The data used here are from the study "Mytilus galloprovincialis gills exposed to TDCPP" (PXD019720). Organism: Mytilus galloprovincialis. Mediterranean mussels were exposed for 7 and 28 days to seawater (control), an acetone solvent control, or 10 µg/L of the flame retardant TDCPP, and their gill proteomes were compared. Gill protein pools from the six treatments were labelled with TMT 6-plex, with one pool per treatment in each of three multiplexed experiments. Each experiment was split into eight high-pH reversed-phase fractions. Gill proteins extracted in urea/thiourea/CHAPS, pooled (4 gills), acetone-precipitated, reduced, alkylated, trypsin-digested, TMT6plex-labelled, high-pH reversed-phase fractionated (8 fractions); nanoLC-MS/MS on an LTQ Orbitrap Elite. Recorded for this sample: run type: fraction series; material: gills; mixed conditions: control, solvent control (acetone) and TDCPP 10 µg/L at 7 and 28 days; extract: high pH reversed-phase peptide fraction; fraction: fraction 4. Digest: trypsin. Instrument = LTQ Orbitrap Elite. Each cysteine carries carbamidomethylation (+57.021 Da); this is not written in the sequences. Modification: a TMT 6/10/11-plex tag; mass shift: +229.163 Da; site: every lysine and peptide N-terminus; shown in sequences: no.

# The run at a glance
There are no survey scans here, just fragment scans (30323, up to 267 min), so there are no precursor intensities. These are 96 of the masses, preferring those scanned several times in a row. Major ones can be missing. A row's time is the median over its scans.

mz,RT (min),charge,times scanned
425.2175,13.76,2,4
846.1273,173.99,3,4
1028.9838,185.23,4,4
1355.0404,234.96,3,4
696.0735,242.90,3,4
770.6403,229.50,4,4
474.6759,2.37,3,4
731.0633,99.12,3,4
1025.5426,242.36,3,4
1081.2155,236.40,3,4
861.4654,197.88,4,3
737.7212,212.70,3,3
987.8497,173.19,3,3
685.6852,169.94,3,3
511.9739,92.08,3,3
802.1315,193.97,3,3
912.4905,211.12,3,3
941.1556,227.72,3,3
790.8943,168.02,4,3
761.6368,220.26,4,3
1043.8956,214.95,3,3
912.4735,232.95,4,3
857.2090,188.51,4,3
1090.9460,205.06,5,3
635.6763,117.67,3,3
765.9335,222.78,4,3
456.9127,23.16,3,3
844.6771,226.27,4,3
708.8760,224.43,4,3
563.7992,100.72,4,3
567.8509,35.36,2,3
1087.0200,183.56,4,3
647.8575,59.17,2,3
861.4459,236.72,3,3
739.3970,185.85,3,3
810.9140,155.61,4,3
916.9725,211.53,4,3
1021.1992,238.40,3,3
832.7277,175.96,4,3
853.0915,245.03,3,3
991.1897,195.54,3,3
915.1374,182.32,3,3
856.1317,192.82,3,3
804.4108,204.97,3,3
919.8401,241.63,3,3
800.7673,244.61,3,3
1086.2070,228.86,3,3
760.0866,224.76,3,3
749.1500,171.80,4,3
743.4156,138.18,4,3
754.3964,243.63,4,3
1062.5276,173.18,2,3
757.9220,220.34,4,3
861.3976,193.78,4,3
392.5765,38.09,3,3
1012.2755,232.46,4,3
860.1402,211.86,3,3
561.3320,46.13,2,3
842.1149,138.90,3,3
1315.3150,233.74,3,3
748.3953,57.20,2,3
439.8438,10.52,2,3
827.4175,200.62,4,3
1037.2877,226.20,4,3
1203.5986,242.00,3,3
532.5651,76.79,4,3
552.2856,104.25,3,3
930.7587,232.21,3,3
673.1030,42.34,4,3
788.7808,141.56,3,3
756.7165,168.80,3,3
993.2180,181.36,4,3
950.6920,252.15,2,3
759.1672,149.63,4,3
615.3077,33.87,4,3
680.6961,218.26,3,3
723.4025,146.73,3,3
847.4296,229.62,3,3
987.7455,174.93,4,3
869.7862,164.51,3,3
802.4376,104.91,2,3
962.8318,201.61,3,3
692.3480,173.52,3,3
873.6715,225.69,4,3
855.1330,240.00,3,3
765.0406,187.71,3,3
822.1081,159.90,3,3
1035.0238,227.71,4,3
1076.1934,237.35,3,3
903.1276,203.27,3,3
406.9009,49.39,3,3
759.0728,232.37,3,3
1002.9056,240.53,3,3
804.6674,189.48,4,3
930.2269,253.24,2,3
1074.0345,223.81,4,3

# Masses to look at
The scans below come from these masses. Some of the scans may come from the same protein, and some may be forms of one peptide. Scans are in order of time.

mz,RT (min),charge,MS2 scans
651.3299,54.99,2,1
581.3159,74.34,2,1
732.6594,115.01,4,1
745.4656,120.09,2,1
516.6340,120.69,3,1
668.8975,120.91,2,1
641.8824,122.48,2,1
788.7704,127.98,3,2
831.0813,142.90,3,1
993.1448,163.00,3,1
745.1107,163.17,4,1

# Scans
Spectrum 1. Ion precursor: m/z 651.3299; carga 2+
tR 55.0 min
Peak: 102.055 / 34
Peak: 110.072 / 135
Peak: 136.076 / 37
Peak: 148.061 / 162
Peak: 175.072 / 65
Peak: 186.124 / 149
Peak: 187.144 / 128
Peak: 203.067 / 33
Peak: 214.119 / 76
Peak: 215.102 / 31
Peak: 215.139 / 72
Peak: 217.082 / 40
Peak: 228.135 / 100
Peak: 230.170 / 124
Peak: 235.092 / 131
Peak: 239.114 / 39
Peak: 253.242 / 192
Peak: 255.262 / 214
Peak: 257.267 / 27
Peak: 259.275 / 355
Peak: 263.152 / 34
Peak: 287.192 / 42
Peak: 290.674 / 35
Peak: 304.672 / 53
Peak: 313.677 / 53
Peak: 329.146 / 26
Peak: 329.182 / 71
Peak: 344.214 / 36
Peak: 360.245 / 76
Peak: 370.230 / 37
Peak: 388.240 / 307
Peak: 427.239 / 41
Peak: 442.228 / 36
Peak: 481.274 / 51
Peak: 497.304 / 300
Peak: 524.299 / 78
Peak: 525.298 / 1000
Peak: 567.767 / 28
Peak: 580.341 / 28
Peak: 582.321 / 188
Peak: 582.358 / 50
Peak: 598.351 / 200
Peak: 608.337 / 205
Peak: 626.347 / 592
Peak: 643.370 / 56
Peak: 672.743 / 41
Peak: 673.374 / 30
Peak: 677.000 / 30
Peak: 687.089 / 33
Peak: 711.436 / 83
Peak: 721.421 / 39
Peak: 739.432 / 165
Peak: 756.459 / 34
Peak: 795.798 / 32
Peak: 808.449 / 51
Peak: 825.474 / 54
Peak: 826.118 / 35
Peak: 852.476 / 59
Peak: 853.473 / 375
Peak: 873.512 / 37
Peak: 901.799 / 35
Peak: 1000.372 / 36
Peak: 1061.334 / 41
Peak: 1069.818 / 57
Peak assignments:
148.061  y1 +E
235.092  y2 +S
287.192  b1 +G
388.240  b2 +T
525.298  b3 +H
626.347  b4 +T
739.432  b5 +L
853.473  b6 +N
427.239  b6 2+
217.082  y2-H2O
370.230  b2-H2O
608.337  b4-H2O
721.421  b5-H2O
360.245  a2
497.304  a3
598.351  a4
711.436  a5
825.474  a6
175.072  internal DS-CO
186.124  internal NV-CO
187.144  internal TL-CO
203.067  internal DS
214.119  internal NV
215.102  internal VD
215.139  internal TL
228.135  internal LN
239.114  internal TH
329.146  internal NVD
329.182  internal TLN
442.228  internal LNVD
102.055  E immonium
110.072  H immonium
230.170  tag ion
Possible sequences:
1. GTHTLNVDSE (99%)
Protein: Large ribosomal subunit protein eL31 (MGAL_10B053997, A0A8B6G8H6)

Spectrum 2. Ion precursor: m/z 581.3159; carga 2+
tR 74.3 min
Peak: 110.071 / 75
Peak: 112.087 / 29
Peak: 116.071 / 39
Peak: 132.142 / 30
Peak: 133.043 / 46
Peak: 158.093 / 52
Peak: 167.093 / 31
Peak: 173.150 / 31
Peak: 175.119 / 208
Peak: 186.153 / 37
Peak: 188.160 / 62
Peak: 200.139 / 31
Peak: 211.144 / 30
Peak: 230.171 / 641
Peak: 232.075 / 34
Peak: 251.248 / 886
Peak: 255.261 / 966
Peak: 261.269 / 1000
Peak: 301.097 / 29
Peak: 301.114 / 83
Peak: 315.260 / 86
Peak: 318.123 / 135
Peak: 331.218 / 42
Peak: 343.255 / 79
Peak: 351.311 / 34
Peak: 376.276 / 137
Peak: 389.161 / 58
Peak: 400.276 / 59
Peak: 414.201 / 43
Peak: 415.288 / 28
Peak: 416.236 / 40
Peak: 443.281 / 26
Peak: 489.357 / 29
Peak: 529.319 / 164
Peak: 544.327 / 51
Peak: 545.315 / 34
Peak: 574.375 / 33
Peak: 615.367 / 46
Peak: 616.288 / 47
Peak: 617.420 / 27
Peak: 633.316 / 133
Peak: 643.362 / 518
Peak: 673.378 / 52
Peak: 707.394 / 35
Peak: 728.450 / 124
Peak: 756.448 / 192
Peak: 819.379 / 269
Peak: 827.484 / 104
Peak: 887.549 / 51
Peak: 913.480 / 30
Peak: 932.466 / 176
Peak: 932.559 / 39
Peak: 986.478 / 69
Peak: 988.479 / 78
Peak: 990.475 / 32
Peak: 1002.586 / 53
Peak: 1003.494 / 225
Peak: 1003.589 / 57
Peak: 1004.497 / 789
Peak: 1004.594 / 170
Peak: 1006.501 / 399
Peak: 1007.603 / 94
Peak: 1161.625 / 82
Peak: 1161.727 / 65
Peak assignments:
175.119  y1 +R
633.316  y5
819.379  y7 +GE
343.255  b1 +L
400.276  b2 +G
529.319  b3 +E
643.362  b4 +N
756.448  b5 +I
827.484  b6 +A
158.093  y1-NH3
318.123  y2-NH3
389.161  y3-NH3
616.288  y5-NH3
315.260  a1
615.367  a4
728.450  a5
1161.625  parent
301.114  internal GEN
414.201  internal GENI
112.087  R-NH3 immonium
133.043  C(cam) immonium
230.171  tag ion
Possible sequences:
1. LGENIACR (99%)
Protein: SCP domain-containing protein (MGAL_10B020302, A0A8B6CZB4)

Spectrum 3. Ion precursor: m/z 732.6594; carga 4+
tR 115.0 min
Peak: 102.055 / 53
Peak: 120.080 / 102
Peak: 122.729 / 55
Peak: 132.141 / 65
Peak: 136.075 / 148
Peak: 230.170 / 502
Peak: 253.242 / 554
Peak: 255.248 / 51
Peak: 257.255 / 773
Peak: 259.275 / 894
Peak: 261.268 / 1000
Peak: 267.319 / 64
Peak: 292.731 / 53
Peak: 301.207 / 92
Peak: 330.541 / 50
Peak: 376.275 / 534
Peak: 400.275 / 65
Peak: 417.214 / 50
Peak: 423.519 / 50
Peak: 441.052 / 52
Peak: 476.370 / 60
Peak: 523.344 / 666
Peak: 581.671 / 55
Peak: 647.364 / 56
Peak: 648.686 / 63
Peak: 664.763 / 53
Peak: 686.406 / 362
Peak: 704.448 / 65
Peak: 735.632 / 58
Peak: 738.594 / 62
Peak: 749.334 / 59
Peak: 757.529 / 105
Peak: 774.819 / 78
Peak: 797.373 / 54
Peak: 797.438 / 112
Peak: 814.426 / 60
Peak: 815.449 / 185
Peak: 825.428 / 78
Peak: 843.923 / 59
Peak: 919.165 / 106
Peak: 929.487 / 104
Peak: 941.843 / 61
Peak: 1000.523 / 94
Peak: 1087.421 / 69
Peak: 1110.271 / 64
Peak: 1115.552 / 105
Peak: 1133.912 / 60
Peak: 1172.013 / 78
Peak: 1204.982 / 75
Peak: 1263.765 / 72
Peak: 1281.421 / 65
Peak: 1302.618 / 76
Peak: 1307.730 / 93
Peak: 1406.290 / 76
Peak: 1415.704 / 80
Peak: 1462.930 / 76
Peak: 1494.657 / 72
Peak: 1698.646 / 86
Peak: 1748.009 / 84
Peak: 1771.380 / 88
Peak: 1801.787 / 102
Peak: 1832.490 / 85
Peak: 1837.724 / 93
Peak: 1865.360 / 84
Peak assignments:
376.275  y1 +K
523.344  y2 +F
686.406  y3 +Y
815.449  y4 +E
929.487  y5 +N
1000.523  y6 +A
1115.552  y7 +D
301.207  b1 +A
400.275  b2 +V
757.529  b3 +K
797.438  y4-H2O
102.055  E immonium
120.080  F immonium
136.075  Y immonium
230.170  tag ion
Possible sequences:
1. AVKPKDDEEIDANEYFK (99%)
Protein: Lysine--tRNA ligase (MGAL_10B042507, A0A8B6BYC8)

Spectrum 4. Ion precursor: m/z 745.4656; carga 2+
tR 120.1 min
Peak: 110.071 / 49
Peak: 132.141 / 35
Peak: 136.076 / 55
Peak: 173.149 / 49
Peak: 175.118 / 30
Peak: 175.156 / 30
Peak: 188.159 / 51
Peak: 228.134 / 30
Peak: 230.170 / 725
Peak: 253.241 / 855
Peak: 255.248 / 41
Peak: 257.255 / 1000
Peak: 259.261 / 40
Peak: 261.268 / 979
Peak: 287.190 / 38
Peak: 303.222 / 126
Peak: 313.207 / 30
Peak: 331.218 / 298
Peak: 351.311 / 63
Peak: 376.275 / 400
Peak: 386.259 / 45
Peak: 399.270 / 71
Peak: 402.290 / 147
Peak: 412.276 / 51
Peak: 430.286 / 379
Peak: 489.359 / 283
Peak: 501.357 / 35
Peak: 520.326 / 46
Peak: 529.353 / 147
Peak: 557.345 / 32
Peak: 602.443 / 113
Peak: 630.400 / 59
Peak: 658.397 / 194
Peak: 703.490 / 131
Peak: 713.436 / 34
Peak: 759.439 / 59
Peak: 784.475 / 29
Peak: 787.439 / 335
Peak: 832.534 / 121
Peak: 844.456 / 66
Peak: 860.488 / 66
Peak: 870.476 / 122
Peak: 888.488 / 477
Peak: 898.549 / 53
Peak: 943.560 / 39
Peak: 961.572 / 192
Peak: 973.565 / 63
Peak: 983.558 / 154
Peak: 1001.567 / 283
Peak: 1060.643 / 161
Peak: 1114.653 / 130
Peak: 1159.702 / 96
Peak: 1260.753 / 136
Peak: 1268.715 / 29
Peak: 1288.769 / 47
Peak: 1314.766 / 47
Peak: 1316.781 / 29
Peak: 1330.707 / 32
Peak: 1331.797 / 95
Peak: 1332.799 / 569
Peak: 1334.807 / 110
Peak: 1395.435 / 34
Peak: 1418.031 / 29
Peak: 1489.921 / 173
Peak assignments:
376.275  y1 +K
489.359  y2 +I
602.443  y3 +I
703.490  y4 +T
832.534  y5 +E
961.572  y6 +E
1060.643  y7 +V
1159.702  y8 +V
331.218  b1 +T
430.286  b2 +V
529.353  b3 +V
658.397  b4 +E
787.439  b5 +E
888.488  b6 +T
1001.567  b7 +I
1114.653  b8 +I
943.560  y6-H2O
412.276  b2-H2O
870.476  b6-H2O
983.558  b7-H2O
303.222  a1
402.290  a2
501.357  a3
630.400  a4
759.439  a5
860.488  a6
1489.921  parent
230.170  tag ion
Possible sequences:
1. TVVEETIIK (99%)
Protein: SCP domain-containing protein (MGAL_10B020302, A0A8B6CZB4)

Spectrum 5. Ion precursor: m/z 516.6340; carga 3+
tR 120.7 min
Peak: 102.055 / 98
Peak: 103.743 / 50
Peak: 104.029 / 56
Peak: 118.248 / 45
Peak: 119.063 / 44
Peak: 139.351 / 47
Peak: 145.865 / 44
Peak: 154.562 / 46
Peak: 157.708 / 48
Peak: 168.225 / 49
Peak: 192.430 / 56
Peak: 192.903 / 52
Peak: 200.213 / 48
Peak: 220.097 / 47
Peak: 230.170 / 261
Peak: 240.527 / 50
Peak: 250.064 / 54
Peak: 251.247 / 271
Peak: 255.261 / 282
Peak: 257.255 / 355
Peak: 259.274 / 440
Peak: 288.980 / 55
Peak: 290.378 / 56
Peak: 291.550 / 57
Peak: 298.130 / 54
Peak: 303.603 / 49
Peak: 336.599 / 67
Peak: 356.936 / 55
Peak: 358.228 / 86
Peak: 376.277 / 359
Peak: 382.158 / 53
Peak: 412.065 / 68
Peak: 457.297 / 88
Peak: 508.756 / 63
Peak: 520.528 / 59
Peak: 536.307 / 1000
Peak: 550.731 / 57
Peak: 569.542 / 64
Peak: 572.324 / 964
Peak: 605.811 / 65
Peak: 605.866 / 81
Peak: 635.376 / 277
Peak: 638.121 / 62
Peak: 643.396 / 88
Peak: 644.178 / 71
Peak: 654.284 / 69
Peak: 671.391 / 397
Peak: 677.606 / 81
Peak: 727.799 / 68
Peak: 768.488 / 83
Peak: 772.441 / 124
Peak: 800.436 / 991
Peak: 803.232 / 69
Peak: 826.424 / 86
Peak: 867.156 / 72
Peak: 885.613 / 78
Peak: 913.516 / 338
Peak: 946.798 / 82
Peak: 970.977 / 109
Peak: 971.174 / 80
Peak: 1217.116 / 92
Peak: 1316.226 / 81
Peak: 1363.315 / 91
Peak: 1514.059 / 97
Peak assignments:
376.277  y1 +K
536.307  y2 +C
635.376  y3 +V
358.228  b1 +Q
457.297  b2 +V
572.324  b3 +D
671.391  b4 +V
800.436  b5 +E
913.516  b6 +L
643.396  a4
772.441  a5
102.055  E immonium
230.170  tag ion
Possible sequences:
1. QVDVELVCK (99%)
Protein: Fibrillin 1 (MGAL_10B036187, A0A8B6GUZ8)

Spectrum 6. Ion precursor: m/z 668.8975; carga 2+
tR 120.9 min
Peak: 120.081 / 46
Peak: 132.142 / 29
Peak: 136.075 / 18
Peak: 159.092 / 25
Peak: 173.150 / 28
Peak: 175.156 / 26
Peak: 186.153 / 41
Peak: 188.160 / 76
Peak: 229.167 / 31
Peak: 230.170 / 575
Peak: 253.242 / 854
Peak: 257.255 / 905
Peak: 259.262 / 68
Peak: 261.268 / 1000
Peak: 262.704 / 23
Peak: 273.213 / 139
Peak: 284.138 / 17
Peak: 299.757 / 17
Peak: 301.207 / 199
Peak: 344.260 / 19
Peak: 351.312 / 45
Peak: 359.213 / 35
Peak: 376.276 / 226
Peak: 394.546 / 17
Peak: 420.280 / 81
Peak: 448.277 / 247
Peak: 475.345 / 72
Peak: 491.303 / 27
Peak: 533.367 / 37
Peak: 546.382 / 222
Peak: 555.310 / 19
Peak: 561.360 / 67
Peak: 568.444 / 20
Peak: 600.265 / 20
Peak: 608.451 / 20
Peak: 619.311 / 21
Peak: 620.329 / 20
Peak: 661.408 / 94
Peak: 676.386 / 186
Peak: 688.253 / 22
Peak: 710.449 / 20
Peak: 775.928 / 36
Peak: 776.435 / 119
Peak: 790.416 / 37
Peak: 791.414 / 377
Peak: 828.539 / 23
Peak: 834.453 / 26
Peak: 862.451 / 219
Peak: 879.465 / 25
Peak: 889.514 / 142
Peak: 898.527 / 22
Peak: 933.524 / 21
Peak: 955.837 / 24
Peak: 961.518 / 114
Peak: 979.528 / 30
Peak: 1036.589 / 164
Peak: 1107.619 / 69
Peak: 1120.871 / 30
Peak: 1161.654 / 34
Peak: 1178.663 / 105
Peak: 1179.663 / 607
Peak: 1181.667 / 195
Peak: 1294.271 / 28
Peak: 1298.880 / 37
Peak assignments:
376.276  y1 +K
475.345  y2 +V
546.382  y3 +A
661.408  y4 +D
776.435  y5 +D
889.514  y6 +I
1036.589  y7 +F
301.207  b1 +A
448.277  b2 +F
561.360  b3 +I
676.386  b4 +D
791.414  b5 +D
862.451  b6 +A
961.518  b7 +V
273.213  a1
420.280  a2
533.367  a3
834.453  a6
933.524  a7
120.081  F immonium
230.170  tag ion
Possible sequences:
1. AFIDDAVK (99%)
Protein: SCP domain-containing protein (MGAL_10B020302, A0A8B6CZB4)

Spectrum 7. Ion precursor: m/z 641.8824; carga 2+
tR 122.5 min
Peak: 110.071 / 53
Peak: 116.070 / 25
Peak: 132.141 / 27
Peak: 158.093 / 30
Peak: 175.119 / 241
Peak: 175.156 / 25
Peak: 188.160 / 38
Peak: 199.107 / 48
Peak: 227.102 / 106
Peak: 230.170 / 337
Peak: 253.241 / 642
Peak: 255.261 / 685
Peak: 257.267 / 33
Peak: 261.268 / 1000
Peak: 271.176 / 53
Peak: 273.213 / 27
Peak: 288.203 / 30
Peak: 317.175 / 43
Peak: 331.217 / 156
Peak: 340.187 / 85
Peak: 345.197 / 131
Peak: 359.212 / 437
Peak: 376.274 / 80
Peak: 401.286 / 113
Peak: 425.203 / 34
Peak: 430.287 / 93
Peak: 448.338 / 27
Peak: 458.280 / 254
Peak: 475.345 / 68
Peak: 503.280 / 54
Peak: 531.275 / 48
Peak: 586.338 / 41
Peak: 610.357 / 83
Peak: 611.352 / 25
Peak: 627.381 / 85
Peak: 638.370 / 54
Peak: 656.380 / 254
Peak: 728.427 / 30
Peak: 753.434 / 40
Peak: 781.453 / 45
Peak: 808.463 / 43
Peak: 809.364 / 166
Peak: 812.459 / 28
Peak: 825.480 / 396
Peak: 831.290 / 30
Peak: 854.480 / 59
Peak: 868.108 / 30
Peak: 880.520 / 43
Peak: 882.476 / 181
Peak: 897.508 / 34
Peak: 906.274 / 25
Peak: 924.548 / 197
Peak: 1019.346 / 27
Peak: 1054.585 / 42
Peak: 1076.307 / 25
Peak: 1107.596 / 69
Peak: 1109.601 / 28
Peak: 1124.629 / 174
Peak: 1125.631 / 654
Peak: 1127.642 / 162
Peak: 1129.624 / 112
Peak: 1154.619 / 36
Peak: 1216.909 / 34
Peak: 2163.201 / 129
Peak assignments:
175.119  y1 +R
288.203  y2 +L
401.286  y3 +L
627.381  y5 +PE
728.427  y6 +T
825.480  y7 +P
924.548  y8 +V
359.212  b1 +E
458.280  b2 +V
656.380  b4 +PT
753.434  b5 +P
882.476  b6 +E
158.093  y1-NH3
271.176  y2-NH3
610.357  y5-NH3
638.370  b4-H2O
331.217  a1
430.287  a2
854.480  a6
340.187  internal PEL
425.203  internal PTPE
230.170  tag ion
Possible sequences:
1. EVPTPELLR (99%)
Protein: KY-like immunoglobulin-like domain-containing protein (MGAL_10B000226, A0A8B6E6F7)

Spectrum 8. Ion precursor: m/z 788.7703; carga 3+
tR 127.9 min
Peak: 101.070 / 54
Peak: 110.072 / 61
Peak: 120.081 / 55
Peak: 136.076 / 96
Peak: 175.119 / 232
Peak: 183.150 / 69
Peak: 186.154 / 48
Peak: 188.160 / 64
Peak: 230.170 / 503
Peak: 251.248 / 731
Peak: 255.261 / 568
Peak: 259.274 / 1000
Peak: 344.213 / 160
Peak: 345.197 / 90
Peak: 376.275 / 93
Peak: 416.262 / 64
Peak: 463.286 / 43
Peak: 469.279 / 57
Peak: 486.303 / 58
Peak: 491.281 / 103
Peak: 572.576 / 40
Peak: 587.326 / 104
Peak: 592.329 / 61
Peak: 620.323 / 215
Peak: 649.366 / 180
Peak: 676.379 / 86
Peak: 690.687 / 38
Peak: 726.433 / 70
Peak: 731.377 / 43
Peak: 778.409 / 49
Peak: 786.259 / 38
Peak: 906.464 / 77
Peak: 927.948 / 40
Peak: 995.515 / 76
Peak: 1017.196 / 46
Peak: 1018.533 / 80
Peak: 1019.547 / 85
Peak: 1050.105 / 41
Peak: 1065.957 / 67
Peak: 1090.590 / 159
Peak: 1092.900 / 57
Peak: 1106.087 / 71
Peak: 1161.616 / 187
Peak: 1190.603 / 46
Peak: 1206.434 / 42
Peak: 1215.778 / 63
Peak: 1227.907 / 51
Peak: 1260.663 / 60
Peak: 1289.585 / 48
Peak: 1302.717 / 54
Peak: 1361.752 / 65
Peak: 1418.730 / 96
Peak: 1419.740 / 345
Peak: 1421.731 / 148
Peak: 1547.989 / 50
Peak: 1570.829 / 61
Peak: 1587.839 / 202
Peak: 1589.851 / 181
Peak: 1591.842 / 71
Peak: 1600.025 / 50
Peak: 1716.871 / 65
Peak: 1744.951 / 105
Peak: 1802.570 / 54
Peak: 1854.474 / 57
Peak assignments:
175.119  y1 +R
486.303  y4 +PIT
649.366  y5 +Y
778.409  y6 +E
906.464  y7 +Q
1019.547  y8 +I
1090.590  y9 +A
1161.616  y10 +A
344.213  b1 +N
491.281  b2 +F
620.323  b3 +E
469.279  y4-NH3
463.286  a2
592.329  a3
726.433  internal PEKAA
101.070  Q immonium
120.081  F immonium
136.076  Y immonium
230.170  tag ion
Possible sequences:
1. NFEPEKAAIQEYPITR (99%)
Protein: phenylalanine 4-monooxygenase (MGAL_10B034355, A0A8B6G0G5)

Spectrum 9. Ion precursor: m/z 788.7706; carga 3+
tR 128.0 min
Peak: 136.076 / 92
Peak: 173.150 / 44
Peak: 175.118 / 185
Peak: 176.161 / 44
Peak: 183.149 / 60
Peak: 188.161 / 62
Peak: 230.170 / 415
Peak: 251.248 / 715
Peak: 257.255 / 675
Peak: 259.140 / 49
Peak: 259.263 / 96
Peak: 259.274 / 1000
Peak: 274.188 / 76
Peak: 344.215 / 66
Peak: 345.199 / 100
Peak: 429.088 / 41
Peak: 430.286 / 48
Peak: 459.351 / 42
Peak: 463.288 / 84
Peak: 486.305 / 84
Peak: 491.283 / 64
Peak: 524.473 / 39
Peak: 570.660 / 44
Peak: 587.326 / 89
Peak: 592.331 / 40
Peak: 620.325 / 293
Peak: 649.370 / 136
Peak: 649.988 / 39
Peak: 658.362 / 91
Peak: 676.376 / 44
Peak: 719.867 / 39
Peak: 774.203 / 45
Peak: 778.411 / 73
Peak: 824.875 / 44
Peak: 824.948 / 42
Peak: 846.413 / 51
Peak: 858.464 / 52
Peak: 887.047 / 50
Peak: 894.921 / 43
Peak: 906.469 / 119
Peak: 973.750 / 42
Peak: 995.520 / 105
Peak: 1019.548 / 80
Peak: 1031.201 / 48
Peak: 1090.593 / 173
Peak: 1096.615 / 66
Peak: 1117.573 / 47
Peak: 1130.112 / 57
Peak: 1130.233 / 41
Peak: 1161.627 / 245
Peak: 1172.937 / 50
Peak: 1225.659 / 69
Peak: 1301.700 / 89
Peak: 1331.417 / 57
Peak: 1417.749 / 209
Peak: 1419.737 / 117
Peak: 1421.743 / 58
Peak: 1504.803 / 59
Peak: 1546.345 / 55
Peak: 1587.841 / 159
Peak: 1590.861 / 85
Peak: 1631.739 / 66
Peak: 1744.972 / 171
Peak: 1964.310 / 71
The same precursor as scan 8 and at about the same time. Shared peaks include scan 8's y1, y4, y5, y6, y7, y8, y9 and y10.
Peak assignments:
175.118  y1 +R
486.305  y4 +PIT
649.370  y5 +Y
778.411  y6 +E
906.469  y7 +Q
1019.548  y8 +I
1090.593  y9 +A
1161.627  y10 +A
1744.972  y13 +PEK
344.215  b1 +N
491.283  b2 +F
620.325  b3 +E
846.413  b5 +PE
858.464  b11 2+
259.140  y2-NH3
463.288  a2
592.331  a3
136.076  Y immonium
230.170  tag ion
Possible sequences:
1. NFEPEKAAIQEYPITR (99%)
Protein: phenylalanine 4-monooxygenase (MGAL_10B034355, A0A8B6G0G5)

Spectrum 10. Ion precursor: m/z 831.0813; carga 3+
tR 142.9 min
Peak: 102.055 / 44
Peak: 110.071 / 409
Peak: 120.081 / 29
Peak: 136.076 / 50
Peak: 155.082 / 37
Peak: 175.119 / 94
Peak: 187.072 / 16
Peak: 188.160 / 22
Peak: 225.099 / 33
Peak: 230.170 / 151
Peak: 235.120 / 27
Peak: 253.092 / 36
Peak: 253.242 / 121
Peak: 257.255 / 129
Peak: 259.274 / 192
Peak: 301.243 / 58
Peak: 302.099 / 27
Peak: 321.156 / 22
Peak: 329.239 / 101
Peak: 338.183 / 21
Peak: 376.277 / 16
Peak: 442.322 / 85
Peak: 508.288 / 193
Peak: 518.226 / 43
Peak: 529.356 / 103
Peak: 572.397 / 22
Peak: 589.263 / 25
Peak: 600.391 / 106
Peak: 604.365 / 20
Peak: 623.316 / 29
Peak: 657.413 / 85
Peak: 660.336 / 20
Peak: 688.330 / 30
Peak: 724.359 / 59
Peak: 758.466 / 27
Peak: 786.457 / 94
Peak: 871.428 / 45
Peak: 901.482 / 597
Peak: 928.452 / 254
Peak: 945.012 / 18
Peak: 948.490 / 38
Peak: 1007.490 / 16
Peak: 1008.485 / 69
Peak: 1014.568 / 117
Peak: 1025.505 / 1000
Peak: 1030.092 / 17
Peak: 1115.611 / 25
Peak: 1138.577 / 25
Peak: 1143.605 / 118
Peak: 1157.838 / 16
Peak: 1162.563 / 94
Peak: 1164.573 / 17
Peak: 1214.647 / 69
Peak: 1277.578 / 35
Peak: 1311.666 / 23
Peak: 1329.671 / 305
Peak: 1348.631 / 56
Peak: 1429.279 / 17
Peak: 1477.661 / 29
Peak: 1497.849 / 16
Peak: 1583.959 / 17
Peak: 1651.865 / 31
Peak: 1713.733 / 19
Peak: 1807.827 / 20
Peak assignments:
175.119  y1 +R
338.183  y2 +Y
508.288  y4 +AV
623.316  y5 +D
724.359  y6 +T
871.428  y7 +F
928.452  y8 +G
1025.505  y9 +P
1162.563  y10 +H
1348.631  y12 +AD
1477.661  y13 +E
329.239  b1 +V
442.322  b2 +L
529.356  b3 +S
600.391  b4 +A
657.413  b5 +G
786.457  b6 +E
901.482  b7 +D
1014.568  b8 +L
1143.605  b9 +E
1214.647  b10 +A
1329.671  b11 +D
321.156  y2-NH3
1007.490  y9-H2O
1008.485  y9-NH3
1311.666  b11-H2O
301.243  a1
572.397  a4
758.466  a6
1115.611  a9
155.082  internal PG
187.072  internal GE
225.099  internal DH-CO
235.120  internal HP
253.092  internal DH
302.099  internal GED
518.226  internal PGFTD
589.263  internal PGFTDA
102.055  E immonium
110.071  H immonium
120.081  F immonium
136.076  Y immonium
230.170  tag ion
Possible sequences:
1. VLSAGEDLEADHPGFTDAVYR (99%)
Protein: phenylalanine 4-monooxygenase (MGAL_10B034355, A0A8B6G0G5)

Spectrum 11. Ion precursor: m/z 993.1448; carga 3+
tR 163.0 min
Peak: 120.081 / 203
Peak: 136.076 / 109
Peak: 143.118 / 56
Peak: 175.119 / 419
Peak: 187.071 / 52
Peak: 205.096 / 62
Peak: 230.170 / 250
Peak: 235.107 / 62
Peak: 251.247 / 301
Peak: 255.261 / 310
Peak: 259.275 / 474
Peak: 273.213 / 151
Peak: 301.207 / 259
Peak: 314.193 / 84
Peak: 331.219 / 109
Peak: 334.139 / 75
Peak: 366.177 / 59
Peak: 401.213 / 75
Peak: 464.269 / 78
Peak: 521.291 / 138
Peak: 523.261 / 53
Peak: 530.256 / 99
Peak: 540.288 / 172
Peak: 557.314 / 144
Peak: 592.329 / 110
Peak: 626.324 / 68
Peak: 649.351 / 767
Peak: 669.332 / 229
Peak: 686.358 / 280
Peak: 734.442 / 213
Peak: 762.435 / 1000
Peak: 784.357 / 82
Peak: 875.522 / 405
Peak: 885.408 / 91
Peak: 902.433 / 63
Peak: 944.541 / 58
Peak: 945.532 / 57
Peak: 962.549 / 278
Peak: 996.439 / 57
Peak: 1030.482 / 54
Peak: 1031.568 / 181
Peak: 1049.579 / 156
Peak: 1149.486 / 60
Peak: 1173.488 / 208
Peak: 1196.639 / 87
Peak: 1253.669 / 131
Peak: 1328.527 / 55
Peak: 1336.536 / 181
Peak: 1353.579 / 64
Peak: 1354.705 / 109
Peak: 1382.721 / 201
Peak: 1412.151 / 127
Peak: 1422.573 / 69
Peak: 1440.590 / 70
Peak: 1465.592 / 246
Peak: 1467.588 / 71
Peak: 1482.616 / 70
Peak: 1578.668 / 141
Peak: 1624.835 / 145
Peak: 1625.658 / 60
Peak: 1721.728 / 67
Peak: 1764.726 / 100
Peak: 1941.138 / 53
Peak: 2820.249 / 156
Peak assignments:
175.119  y1 +R
331.219  y2 +R
557.314  y4 +PE
686.358  y5 +E
902.433  y7 +TD
1030.482  y8 +Q
1353.579  y10 +YC
1482.616  y11 +E
301.207  b1 +A
464.269  b2 +Y
521.291  b3 +G
592.329  b4 +A
649.351  b5 +G
762.435  b6 +I
875.522  b7 +L
962.549  b8 +S
1049.579  b9 +S
1196.639  b10 +F
1253.669  b11 +G
1382.721  b12 +E
1624.835  b14 +IE
314.193  y2-NH3
540.288  y4-NH3
669.332  y5-NH3
784.357  y6-NH3
885.408  y7-NH3
1173.488  y9-NH3
1465.592  y11-NH3
1578.668  y12-NH3
1764.726  y14-NH3
944.541  b8-H2O
1031.568  b9-H2O
273.213  a1
734.442  a6
187.071  internal GE
205.096  internal FG
235.107  internal SF
334.139  internal FGE
120.081  F immonium
136.076  Y immonium
230.170  tag ion
Possible sequences:
1. AYGAGILSSFGEIEYCQTDEPERR (99%)
Protein: phenylalanine 4-monooxygenase (MGAL_10B034355, A0A8B6G0G5)

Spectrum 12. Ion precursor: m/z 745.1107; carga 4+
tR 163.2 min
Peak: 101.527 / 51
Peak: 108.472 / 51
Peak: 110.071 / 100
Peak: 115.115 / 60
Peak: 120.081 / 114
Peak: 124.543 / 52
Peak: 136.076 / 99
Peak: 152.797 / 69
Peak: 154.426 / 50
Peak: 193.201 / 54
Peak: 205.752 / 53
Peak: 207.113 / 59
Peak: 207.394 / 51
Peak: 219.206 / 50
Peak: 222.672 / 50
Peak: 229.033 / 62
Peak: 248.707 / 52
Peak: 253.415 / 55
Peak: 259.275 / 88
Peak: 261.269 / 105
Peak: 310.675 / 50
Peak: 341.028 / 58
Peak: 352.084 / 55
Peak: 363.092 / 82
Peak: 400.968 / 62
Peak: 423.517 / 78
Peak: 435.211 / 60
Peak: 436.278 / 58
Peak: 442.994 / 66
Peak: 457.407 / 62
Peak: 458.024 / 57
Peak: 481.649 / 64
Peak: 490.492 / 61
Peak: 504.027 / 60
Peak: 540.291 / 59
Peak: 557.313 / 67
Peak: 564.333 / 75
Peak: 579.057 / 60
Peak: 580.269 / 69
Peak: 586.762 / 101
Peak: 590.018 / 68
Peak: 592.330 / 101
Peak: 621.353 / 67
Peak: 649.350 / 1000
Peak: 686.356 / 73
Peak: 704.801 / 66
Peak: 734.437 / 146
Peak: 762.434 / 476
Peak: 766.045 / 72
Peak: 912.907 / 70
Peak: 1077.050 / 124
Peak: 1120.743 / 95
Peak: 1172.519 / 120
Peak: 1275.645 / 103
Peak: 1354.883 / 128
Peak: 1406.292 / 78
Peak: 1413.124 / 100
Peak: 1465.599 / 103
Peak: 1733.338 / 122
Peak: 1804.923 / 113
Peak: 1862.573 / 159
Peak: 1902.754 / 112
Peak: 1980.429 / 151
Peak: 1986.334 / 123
The same neutral mass as scan 11, in a different charge state and at about the same time. Recurring here: that scan's b4, b5, b6, y4 and y5.
Peak assignments:
557.313  y4
686.356  y5 +E
592.330  b4
649.350  b5 +G
762.434  b6 +I
540.291  y4-NH3
1172.519  y9-H2O
586.762  y9-H2O 2+
1465.599  y11-NH3
436.278  a2
564.333  a4
621.353  a5
734.437  a6
120.081  F immonium
136.076  Y immonium
Possible sequences:
1. AYGAGILSSFGEIEYCQTDEPERR (60%)
Protein: phenylalanine 4-monooxygenase (MGAL_10B034355, A0A8B6G0G5), if the peptide is right

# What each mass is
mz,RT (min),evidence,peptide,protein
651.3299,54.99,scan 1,GTHTLNVDSE,Large ribosomal subunit protein eL31 (A0A8B6G8H6)
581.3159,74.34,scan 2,LGENIACR,SCP domain-containing protein (A0A8B6CZB4)
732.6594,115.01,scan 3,AVKPKDDEEIDANEYFK,Lysine--tRNA ligase (A0A8B6BYC8)
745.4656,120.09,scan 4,TVVEETIIK,SCP domain-containing protein (A0A8B6CZB4)
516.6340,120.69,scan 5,QVDVELVCK,Fibrillin 1 (A0A8B6GUZ8)
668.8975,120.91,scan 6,AFIDDAVK,SCP domain-containing protein (A0A8B6CZB4)
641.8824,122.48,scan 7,EVPTPELLR,KY-like immunoglobulin-like domain-containing protein (A0A8B6E6F7)
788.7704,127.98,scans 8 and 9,NFEPEKAAIQEYPITR,phenylalanine 4-monooxygenase (A0A8B6G0G5)
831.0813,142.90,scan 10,VLSAGEDLEADHPGFTDAVYR,phenylalanine 4-monooxygenase (A0A8B6G0G5)
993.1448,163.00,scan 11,AYGAGILSSFGEIEYCQTDEPERR,phenylalanine 4-monooxygenase (A0A8B6G0G5)
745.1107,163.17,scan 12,AYGAGILSSFGEIEYCQTDEPERR (uncertain),"phenylalanine 4-monooxygenase (A0A8B6G0G5), if the peptide is right"

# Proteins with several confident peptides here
- Scans 2, 4 and 6: 3 peptides of SCP domain-containing protein (MGAL_10B020302, A0A8B6CZB4). These scans cover residues 83-91, 169-176 and 225-232 of its 318 residues.
- Scans 8, 9, 10 and 11: 3 peptides of phenylalanine 4-monooxygenase (MGAL_10B034355, A0A8B6G0G5). These scans cover residues 107-127 and 314-353 of its 428 residues. Scan 12 may belong here too.